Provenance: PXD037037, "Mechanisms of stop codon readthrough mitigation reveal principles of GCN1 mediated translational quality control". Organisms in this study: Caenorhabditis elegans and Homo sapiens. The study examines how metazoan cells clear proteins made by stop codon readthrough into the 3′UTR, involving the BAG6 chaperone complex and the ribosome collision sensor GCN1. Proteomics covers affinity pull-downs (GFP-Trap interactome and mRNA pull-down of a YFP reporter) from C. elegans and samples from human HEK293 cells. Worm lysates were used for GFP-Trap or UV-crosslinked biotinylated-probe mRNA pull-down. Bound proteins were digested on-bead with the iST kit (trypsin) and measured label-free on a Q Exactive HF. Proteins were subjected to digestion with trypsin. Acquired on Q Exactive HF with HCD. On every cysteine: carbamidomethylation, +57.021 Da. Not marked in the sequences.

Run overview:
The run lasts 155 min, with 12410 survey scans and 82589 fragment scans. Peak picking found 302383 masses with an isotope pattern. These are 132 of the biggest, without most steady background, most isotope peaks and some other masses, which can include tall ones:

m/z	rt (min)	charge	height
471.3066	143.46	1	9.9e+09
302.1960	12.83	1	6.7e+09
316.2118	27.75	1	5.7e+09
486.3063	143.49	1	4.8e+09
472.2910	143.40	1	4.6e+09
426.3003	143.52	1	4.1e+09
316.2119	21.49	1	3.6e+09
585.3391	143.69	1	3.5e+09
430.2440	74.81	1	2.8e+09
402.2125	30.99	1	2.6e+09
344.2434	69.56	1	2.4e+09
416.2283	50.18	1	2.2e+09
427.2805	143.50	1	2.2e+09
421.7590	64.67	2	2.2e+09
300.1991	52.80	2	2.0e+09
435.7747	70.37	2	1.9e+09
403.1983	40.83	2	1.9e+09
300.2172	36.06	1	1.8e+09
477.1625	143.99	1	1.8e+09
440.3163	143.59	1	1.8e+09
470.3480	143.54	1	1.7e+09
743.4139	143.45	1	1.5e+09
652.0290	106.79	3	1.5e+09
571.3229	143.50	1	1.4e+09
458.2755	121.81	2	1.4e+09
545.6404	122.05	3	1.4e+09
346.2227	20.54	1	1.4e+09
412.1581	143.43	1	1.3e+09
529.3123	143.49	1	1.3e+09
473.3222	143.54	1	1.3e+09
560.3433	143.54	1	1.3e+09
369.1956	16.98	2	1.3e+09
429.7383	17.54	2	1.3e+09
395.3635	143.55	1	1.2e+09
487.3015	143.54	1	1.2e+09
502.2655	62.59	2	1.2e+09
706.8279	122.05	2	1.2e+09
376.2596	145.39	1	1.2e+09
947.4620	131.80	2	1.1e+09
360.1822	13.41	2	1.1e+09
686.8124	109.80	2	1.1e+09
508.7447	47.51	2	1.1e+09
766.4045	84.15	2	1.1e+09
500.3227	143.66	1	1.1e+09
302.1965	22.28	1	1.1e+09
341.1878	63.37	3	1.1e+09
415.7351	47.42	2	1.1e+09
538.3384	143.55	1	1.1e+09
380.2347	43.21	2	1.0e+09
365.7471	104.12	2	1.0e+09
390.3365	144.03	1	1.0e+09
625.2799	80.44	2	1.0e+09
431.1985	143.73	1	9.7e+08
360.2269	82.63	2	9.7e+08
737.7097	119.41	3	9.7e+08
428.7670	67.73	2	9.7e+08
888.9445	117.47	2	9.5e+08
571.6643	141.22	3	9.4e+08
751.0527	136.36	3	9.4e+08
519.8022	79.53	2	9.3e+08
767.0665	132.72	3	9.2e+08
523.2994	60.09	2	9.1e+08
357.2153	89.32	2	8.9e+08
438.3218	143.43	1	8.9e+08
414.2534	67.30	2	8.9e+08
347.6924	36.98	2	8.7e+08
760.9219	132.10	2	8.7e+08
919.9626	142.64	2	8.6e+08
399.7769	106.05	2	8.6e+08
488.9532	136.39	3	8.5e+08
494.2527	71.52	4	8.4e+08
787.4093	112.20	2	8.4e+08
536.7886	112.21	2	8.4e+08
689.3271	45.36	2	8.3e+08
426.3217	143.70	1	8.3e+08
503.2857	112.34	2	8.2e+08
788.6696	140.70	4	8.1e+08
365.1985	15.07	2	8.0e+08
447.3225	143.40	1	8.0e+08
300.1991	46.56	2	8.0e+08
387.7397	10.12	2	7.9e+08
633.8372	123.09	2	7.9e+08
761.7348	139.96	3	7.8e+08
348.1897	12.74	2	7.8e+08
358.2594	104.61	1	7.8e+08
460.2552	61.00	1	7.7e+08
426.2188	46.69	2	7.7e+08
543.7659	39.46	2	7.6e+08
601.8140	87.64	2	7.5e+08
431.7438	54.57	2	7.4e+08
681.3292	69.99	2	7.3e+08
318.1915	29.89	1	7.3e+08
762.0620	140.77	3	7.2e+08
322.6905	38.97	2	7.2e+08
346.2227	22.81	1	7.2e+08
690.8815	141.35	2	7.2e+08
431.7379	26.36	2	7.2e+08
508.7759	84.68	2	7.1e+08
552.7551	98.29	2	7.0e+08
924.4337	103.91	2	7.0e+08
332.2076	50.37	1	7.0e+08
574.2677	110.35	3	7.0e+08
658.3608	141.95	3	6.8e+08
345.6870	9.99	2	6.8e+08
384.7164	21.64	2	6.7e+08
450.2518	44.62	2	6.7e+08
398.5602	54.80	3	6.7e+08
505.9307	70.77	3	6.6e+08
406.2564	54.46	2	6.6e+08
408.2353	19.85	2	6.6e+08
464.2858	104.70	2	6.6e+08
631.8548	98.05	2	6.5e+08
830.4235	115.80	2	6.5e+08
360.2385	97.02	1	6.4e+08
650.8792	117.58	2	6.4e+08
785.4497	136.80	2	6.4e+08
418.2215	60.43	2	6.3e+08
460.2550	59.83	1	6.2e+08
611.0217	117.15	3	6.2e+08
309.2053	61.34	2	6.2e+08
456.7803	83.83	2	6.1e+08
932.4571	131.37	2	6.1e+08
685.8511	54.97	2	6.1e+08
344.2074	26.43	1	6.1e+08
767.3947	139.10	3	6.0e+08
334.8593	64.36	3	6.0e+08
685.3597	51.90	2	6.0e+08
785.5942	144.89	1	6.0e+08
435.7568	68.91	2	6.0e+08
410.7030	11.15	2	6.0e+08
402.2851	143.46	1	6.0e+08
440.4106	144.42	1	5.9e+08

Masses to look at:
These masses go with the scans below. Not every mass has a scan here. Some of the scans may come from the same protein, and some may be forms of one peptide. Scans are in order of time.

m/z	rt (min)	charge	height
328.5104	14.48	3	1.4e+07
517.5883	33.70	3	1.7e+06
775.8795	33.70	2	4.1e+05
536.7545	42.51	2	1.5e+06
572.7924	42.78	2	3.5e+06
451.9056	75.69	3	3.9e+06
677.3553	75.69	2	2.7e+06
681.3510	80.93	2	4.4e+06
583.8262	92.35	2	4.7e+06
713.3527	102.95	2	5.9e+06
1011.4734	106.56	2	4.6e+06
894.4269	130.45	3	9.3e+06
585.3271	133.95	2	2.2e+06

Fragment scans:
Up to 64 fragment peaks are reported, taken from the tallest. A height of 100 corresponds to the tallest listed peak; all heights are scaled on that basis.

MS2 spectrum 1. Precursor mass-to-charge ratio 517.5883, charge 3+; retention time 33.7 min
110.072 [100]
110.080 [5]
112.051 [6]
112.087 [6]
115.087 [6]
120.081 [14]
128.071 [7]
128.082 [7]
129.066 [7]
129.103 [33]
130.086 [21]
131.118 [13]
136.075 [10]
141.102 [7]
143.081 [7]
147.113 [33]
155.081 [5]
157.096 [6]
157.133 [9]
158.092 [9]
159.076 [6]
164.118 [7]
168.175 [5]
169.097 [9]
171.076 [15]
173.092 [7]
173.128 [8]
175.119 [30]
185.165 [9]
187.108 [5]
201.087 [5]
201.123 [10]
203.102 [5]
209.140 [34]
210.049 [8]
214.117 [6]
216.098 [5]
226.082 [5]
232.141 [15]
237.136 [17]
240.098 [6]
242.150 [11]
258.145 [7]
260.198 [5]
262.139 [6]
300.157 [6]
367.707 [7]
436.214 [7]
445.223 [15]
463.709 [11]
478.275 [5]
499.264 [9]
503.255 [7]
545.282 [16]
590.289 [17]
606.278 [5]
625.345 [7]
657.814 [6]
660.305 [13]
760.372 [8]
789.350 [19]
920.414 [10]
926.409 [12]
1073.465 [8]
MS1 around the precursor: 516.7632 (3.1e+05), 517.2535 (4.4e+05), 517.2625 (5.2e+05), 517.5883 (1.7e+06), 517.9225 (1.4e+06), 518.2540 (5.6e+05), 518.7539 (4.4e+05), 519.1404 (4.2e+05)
What it could be:
* HVIQFHEDANGQR - 99%
Ions assigned: 110.072 (imm H), 112.087 (imm R-NH3), 120.081 (imm F), 158.092 (y1-NH3), 175.119 (y1), 209.140 (a2), 237.136 (b2), 242.150 (int IQ), 463.709 (y8++), 478.275 (b4), 545.282 (y5), 625.345 (b5), 657.814 (y11++), 660.305 (y6), 789.350 (y7), 926.409 (y8), 1073.465 (y9)

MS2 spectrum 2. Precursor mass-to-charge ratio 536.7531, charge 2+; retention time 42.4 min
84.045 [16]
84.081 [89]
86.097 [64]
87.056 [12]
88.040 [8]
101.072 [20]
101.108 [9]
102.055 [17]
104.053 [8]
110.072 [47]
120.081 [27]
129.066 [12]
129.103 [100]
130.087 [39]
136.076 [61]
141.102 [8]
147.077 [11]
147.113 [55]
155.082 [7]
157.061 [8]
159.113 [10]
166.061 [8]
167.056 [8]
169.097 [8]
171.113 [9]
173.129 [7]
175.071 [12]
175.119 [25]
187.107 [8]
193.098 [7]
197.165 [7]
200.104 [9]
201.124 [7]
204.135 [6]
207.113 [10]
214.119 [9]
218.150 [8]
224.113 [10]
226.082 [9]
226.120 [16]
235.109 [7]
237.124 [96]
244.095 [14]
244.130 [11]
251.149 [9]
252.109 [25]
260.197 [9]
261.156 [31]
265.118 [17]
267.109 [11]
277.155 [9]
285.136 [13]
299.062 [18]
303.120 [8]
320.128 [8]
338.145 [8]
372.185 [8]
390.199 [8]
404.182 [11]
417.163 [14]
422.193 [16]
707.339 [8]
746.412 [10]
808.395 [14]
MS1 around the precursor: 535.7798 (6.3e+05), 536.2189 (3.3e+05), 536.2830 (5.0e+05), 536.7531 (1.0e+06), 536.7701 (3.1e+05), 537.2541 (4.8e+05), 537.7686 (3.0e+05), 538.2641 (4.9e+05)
What it could be:
* TYTSMVENK - 99%
Ions assigned: 84.045 (imm E-H2O), 84.081 (imm K-NH3), 87.056 (imm N), 101.108 (imm K), 102.055 (imm E), 104.053 (imm M), 129.103 (y1-H2O), 130.087 (y1-NH3), 136.076 (imm Y), 147.113 (y1), 237.124 (a2), 244.130 (y2-NH3), 261.156 (y2), 265.118 (b2), 320.128 (int TSM), 372.185 (y3-H2O), 390.199 (y3), 707.339 (y6), 808.395 (y7)

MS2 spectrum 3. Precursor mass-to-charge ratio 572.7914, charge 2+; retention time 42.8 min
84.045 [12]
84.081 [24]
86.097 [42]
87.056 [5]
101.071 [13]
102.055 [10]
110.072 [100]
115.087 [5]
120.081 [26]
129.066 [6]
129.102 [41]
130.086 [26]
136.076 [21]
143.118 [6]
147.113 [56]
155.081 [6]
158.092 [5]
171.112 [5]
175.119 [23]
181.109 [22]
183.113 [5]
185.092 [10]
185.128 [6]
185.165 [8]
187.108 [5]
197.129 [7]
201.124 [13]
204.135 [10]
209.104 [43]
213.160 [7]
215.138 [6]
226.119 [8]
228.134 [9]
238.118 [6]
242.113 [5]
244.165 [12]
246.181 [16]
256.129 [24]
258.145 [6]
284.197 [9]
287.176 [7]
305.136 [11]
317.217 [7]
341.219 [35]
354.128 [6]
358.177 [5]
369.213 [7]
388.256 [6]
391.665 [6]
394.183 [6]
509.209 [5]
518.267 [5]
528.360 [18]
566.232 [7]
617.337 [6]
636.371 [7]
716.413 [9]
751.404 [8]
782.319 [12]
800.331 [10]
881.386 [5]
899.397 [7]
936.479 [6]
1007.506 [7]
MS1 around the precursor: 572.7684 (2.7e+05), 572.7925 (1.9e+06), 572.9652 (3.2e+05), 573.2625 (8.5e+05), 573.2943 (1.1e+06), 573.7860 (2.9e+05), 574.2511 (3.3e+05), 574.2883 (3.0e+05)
What it could be:
* HANAN[Deamidated]GFSVVK - 99%
Ions assigned: 84.081 (imm K-NH3), 87.056 (imm N), 110.072 (imm H), 120.081 (imm F), 129.102 (y1-H2O), 130.086 (y1-NH3), 147.113 (y1), 181.109 (a2), 187.108 (int SV), 209.104 (b2), 246.181 (y2), 305.136 (b3-H2O), 391.665 (b8-H2O++), 394.183 (b4), 509.209 (b5), 566.232 (b6), 636.371 (y6), 751.404 (y7), 782.319 (b8-H2O), 800.331 (b8), 881.386 (b9-H2O), 899.397 (b9), 936.479 (y9), 1007.506 (y10)

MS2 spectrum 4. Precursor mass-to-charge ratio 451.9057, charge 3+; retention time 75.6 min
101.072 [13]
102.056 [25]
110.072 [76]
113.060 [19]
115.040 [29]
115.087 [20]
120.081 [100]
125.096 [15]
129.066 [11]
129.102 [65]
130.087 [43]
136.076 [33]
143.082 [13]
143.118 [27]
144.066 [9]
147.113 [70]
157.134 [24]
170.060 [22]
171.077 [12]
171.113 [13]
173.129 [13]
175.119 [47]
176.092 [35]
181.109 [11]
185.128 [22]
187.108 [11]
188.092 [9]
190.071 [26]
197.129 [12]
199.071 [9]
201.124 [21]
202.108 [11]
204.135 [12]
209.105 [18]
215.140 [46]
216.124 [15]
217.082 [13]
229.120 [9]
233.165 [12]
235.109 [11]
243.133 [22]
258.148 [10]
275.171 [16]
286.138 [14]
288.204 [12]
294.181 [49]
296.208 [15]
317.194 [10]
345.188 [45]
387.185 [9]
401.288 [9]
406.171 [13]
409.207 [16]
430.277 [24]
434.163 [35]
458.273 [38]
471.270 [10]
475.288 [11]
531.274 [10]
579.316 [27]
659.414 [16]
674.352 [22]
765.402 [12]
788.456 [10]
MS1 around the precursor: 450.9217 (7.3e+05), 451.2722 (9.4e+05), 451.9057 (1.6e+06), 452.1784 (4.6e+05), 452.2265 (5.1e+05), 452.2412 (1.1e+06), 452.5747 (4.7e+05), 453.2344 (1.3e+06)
What it could be:
* RSTLTDTGIDFK - 99%
Ions assigned: 120.081 (imm F), 129.102 (y1-H2O), 130.087 (y1-NH3), 147.113 (y1), 286.138 (int GID), 294.181 (y2), 317.194 (a3), 345.188 (b3), 387.185 (int DTGI), 409.207 (y3), 430.277 (a4), 458.273 (b4), 579.316 (y5), 674.352 (b6)

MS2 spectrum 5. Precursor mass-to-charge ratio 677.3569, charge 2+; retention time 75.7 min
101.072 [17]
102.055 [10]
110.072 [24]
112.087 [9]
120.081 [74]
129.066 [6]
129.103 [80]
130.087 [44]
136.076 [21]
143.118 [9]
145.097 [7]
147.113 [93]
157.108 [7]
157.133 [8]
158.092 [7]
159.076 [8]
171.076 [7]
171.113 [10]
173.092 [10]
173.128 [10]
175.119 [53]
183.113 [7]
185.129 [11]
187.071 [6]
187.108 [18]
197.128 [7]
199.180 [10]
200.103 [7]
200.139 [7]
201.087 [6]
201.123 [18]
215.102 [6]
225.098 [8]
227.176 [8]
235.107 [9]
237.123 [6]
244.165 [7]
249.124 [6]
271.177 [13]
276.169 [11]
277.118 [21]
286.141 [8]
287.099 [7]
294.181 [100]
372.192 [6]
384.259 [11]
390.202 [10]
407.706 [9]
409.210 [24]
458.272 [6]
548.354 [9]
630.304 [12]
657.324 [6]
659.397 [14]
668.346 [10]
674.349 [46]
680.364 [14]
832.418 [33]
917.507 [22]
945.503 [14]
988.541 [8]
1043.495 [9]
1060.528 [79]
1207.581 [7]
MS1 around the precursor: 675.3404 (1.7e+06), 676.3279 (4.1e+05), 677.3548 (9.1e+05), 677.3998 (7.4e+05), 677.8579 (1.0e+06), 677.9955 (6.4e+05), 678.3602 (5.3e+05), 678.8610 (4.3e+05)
Same neutral mass as scan 4, at another charge and at about the same time. Recurring here: that scan's b4, b6, y1, y2 and y3.
What it could be:
* RSTLTDTGIDFK - 99%
Ions assigned: 112.087 (imm R-NH3), 120.081 (imm F), 129.103 (y1-H2O), 130.087 (y1-NH3), 143.118 (int GI-CO), 147.113 (y1), 159.076 (int TG), 171.113 (int GI), 276.169 (y2-H2O), 286.141 (int GID), 294.181 (y2), 407.706 (b8-H2O++), 409.210 (y3), 458.272 (b4), 657.324 (b6-NH3), 668.346 (precursor-H2O++), 674.349 (b6), 680.364 (y6), 832.418 (b8), 917.507 (a9), 945.503 (b9), 1043.495 (b10-NH3), 1060.528 (b10)

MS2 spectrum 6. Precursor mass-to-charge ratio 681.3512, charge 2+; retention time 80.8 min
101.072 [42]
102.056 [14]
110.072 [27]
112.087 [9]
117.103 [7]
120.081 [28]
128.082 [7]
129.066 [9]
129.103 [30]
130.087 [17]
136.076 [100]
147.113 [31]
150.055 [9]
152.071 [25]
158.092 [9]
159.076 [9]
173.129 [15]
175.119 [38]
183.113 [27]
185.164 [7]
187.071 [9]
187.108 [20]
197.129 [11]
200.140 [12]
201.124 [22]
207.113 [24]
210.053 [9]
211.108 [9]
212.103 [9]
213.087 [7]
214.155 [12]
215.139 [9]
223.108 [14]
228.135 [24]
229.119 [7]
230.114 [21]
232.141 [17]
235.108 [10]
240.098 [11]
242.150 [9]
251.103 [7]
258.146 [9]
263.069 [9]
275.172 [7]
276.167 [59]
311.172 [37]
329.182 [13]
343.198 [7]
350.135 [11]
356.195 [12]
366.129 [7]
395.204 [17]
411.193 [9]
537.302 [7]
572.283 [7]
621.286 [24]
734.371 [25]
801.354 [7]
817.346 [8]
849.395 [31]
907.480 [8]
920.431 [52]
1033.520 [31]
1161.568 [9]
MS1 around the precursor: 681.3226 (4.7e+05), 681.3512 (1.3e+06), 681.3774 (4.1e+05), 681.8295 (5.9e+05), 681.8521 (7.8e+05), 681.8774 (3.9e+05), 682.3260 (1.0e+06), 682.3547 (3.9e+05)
What it could be:
* VTQLADITEDTR - 99%
Ions assigned: 101.072 (imm Q), 102.056 (imm E), 112.087 (imm R-NH3), 158.092 (y1-NH3), 173.129 (a2), 175.119 (y1), 183.113 (b2-H2O), 201.124 (b2), 276.167 (y2), 311.172 (b3-H2O), 329.182 (b3), 343.198 (int TQL), 572.283 (y10-H2O++), 621.286 (y5), 734.371 (y6), 849.395 (y7), 920.431 (y8), 1033.520 (y9), 1161.568 (y10)

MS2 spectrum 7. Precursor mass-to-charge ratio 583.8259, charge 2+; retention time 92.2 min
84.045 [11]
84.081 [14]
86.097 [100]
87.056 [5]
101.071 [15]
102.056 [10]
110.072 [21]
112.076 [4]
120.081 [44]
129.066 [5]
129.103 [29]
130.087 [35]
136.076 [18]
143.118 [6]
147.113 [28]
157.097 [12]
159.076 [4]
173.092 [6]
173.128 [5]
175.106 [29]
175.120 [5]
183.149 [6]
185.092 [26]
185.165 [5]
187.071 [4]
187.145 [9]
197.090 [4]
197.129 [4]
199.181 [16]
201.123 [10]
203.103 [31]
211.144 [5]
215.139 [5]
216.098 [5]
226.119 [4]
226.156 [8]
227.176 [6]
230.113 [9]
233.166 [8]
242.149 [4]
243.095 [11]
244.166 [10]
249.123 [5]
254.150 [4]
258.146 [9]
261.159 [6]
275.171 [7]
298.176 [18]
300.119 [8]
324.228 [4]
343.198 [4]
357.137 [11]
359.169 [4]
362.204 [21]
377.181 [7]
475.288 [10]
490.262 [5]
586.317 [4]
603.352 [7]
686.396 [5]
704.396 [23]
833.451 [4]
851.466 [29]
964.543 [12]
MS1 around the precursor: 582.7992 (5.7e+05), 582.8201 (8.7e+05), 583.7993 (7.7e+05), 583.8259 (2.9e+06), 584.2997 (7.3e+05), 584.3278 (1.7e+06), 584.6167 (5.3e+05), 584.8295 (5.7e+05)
What it could be:
* TTIFTQLSQK - 99%
Ions assigned: 84.045 (imm Q-NH3), 84.081 (imm K-NH3), 86.097 (imm L/I), 101.071 (imm Q), 120.081 (imm F), 129.103 (y1-H2O), 130.087 (y1-NH3), 147.113 (y1), 173.128 (int LS-CO), 175.106 (a2), 185.092 (b2-H2O), 187.145 (int TI-CO), 197.129 (int TI-H2O), 201.123 (int LS), 203.103 (b2), 215.139 (int TI), 216.098 (int SQ), 230.113 (int TQ), 233.166 (int IF-CO), 242.149 (int QL), 249.123 (int FT), 258.146 (y2-NH3), 261.159 (int IF), 275.171 (y2), 298.176 (b3-H2O), 343.198 (int TQL), 359.169 (int FTQ-H2O), 362.204 (y3), 377.181 (int FTQ), 475.288 (y4), 586.317 (y5-NH3), 603.352 (y5), 704.396 (y6), 833.451 (y7-H2O), 851.466 (y7), 964.543 (y8)

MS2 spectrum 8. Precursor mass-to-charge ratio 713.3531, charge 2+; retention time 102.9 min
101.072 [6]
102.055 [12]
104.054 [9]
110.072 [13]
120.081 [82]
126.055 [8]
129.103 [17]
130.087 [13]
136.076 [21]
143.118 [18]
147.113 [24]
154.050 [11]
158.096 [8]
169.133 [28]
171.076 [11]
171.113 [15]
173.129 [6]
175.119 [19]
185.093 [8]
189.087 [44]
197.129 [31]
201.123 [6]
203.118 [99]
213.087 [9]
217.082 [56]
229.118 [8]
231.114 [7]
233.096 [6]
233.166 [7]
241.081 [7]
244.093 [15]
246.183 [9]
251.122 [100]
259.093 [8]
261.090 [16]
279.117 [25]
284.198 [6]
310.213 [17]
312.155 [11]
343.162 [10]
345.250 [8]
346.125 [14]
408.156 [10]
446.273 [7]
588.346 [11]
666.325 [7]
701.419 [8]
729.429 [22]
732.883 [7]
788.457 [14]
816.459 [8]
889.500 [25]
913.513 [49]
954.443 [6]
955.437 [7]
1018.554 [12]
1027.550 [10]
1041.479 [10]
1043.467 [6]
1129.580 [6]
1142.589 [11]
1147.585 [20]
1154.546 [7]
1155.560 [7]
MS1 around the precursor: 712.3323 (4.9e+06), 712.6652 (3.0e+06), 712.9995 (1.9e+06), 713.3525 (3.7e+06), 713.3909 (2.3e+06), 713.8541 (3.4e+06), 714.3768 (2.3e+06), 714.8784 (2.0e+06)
What it could be:
* FMEETSLNEVVK - 99%
Ions assigned: 102.055 (imm E), 104.054 (imm M), 120.081 (imm F), 129.103 (y1-H2O), 130.087 (y1-NH3), 147.113 (y1), 246.183 (y2), 251.122 (a2), 279.117 (b2), 343.162 (int NEV), 345.250 (y3), 408.156 (b3), 588.346 (y5), 701.419 (y6), 788.457 (y7), 889.500 (y8), 1018.554 (y9), 1129.580 (y10-H2O), 1147.585 (y10)

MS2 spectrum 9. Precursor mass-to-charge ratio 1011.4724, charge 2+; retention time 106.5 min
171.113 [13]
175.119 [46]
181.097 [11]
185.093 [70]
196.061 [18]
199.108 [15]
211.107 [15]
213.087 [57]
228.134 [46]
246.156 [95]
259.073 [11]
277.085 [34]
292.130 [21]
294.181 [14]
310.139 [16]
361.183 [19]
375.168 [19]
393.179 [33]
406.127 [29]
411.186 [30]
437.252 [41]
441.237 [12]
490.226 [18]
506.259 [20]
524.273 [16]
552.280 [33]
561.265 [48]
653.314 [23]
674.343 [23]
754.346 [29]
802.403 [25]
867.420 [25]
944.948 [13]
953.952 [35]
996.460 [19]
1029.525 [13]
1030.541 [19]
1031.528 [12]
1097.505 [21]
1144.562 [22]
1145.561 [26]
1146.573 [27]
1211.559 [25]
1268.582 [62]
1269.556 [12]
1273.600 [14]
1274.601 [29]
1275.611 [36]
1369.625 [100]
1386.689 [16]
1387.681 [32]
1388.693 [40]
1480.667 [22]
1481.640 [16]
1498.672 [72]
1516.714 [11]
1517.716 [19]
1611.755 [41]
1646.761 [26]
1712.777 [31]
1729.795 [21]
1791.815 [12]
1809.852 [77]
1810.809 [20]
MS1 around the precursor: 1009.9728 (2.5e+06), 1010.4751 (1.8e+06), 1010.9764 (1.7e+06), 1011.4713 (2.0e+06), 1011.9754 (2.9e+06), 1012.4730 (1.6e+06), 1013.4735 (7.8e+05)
What it could be:
* DPPTLETGNTELSDDYVR - 99%
Ions assigned: 171.113 (int PT-CO), 175.119 (y1), 181.097 (int PT-H2O), 185.093 (a2), 199.108 (int PT), 213.087 (b2), 292.130 (b3-H2O), 310.139 (b3), 393.179 (b4-H2O), 411.186 (b4), 437.252 (y3), 441.237 (int PTLE), 506.259 (b5-H2O), 524.273 (b5), 552.280 (y4), 653.314 (b6), 754.346 (y6), 867.420 (y7), 944.948 (y17-H2O++), 953.952 (y17++), 996.460 (y8), 1097.505 (y9), 1211.559 (y10), 1268.582 (b12), 1369.625 (y12), 1480.667 (y13-H2O), 1481.640 (y13-NH3), 1498.672 (y13), 1611.755 (y14), 1712.777 (y15), 1791.815 (y16-H2O), 1809.852 (y16)
Likely also present: VQM[Oxidation]EELEDNLQIAEDAR [z=2] - 228.134 (b2), 246.156 (y2), 361.183 (y3), 375.168 (b3), 490.226 (y4), 561.265 (y5), 674.343 (y6), 802.403 (y7), 1144.562 (y10), 1273.600 (y11), 1386.689 (y12)

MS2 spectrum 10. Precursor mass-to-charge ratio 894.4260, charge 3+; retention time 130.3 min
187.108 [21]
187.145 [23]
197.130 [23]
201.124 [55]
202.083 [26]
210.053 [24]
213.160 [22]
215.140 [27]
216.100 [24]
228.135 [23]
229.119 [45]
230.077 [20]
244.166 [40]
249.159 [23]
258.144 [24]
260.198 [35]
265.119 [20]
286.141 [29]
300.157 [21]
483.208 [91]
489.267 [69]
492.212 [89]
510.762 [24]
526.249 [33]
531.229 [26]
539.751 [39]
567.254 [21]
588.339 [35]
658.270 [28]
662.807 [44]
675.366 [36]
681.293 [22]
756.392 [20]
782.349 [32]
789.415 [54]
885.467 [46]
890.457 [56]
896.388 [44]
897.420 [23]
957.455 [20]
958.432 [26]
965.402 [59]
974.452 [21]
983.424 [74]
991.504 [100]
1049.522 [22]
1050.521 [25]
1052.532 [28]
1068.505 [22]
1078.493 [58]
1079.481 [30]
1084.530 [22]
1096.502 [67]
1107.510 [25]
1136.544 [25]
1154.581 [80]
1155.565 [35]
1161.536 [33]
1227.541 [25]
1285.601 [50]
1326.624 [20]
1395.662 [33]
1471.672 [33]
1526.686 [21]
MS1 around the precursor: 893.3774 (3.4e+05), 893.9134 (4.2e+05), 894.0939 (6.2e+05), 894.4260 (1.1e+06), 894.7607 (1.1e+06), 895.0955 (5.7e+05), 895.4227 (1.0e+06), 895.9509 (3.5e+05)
What it could be:
* NSLHDNTNSLIDAMYTTNSVNDLK selected as M+1 - 99%
Ions assigned: 187.108 (int SV), 201.124 (int SL), 202.083 (b2), 216.100 (int NT), 229.119 (int ID), 230.077 (int DN), 260.198 (y2), 265.119 (int YT), 300.157 (int IDA), 483.208 (b9-H2O++), 489.267 (y4), 492.212 (b9++), 539.751 (b10-H2O++), 567.254 (b5), 588.339 (y5), 662.807 (b12++), 675.366 (y6), 681.293 (b6), 782.349 (b7), 789.415 (y7), 890.457 (y8), 896.388 (b8), 965.402 (b9-H2O), 983.424 (b9), 991.504 (y9), 1068.505 (a10), 1078.493 (b10-H2O), 1079.481 (b10-NH3), 1096.502 (b10), 1136.544 (y10-H2O), 1154.581 (y10), 1285.601 (y11), 1395.662 (b13), 1471.672 (y13), 1526.686 (b14)

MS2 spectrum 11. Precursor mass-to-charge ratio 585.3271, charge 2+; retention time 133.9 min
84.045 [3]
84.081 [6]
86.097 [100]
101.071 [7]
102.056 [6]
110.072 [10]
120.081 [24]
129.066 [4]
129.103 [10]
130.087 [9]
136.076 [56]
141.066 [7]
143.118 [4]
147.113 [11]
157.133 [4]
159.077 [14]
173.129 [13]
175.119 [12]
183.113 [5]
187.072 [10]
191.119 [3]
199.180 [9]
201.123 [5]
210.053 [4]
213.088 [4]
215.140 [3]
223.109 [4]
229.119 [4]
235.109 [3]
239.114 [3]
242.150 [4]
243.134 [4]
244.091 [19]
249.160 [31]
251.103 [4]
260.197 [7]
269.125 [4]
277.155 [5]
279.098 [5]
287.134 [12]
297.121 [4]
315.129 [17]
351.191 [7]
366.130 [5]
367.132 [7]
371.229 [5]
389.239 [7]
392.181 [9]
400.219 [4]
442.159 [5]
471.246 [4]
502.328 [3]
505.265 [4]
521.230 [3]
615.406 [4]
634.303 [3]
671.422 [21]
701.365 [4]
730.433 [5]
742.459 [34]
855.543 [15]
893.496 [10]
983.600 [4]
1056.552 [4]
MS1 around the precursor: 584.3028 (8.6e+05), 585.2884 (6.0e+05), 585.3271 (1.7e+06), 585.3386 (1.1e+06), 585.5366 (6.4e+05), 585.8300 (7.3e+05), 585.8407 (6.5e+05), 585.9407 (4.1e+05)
What it could be:
* IYYDLIELK - 99%
Ions assigned: 84.045 (imm E-H2O), 84.081 (imm K-NH3), 86.097 (imm L/I), 102.056 (imm E), 129.103 (y1-H2O), 130.087 (y1-NH3), 136.076 (imm Y), 147.113 (y1), 201.123 (int DL-CO), 215.140 (int IE-CO), 229.119 (int DL), 243.134 (int IE), 249.160 (a2), 251.103 (int YD-CO), 260.197 (y2), 277.155 (b2), 279.098 (int YD), 371.229 (y3-H2O), 389.239 (y3), 392.181 (int YDL), 442.159 (int YYD), 471.246 (int DLIE), 502.328 (y4), 505.265 (int YDLI), 615.406 (y5), 730.433 (y6), 893.496 (y7), 1056.552 (y8)

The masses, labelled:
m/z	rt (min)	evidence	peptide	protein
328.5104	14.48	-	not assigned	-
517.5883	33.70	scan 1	HVIQFHEDANGQR	Endoplasmic reticulum lectin 1 (Q9NF22)
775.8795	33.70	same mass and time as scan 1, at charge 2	HVIQFHEDANGQR	Endoplasmic reticulum lectin 1 (Q9NF22)
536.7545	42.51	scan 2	TYTSMVENK	ADP-ribosylation factor-related protein 1 (Q22013)
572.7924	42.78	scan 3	HANAN[Deamidated]GFSVVK	map-1
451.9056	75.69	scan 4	RSTLTDTGIDFK	ADP-ribosylation factor-related protein 1 (Q22013)
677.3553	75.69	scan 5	RSTLTDTGIDFK	ADP-ribosylation factor-related protein 1 (Q22013)
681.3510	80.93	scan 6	VTQLADITEDTR	tsp-1
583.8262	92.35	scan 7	TTIFTQLSQK	ADP-ribosylation factor-related protein 1 (Q22013)
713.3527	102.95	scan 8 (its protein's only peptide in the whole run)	FMEETSLNEVVK	C17H12.11 (rests on one peptide)
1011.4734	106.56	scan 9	DPPTLETGNTELSDDYVR	Endoplasmic reticulum lectin 1 (Q9NF22)
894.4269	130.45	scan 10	NSLHDNTNSLIDAMYTTNSVNDLK selected as M+1	tsp-1
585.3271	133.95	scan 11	IYYDLIELK	rod-1

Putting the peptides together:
- Scans 1 and 9: 2 peptides of Endoplasmic reticulum lectin 1 (CELE_Y105E8A.2, Q9NF22). These scans cover residues 47-64 and 369-381 of its 535 residues.
- Scans 2, 4, 5 and 7: 3 peptides of ADP-ribosylation factor-related protein 1 (CELE_R186.3, Q22013). These scans cover residues 52-61, 71-79 and 197-208 of its 240 residues.
- Scans 6 and 10: 2 peptides of Tetraspanin-1 (tsp-1, P34285). These scans cover residues 127-150 and 232-243 of its 244 residues.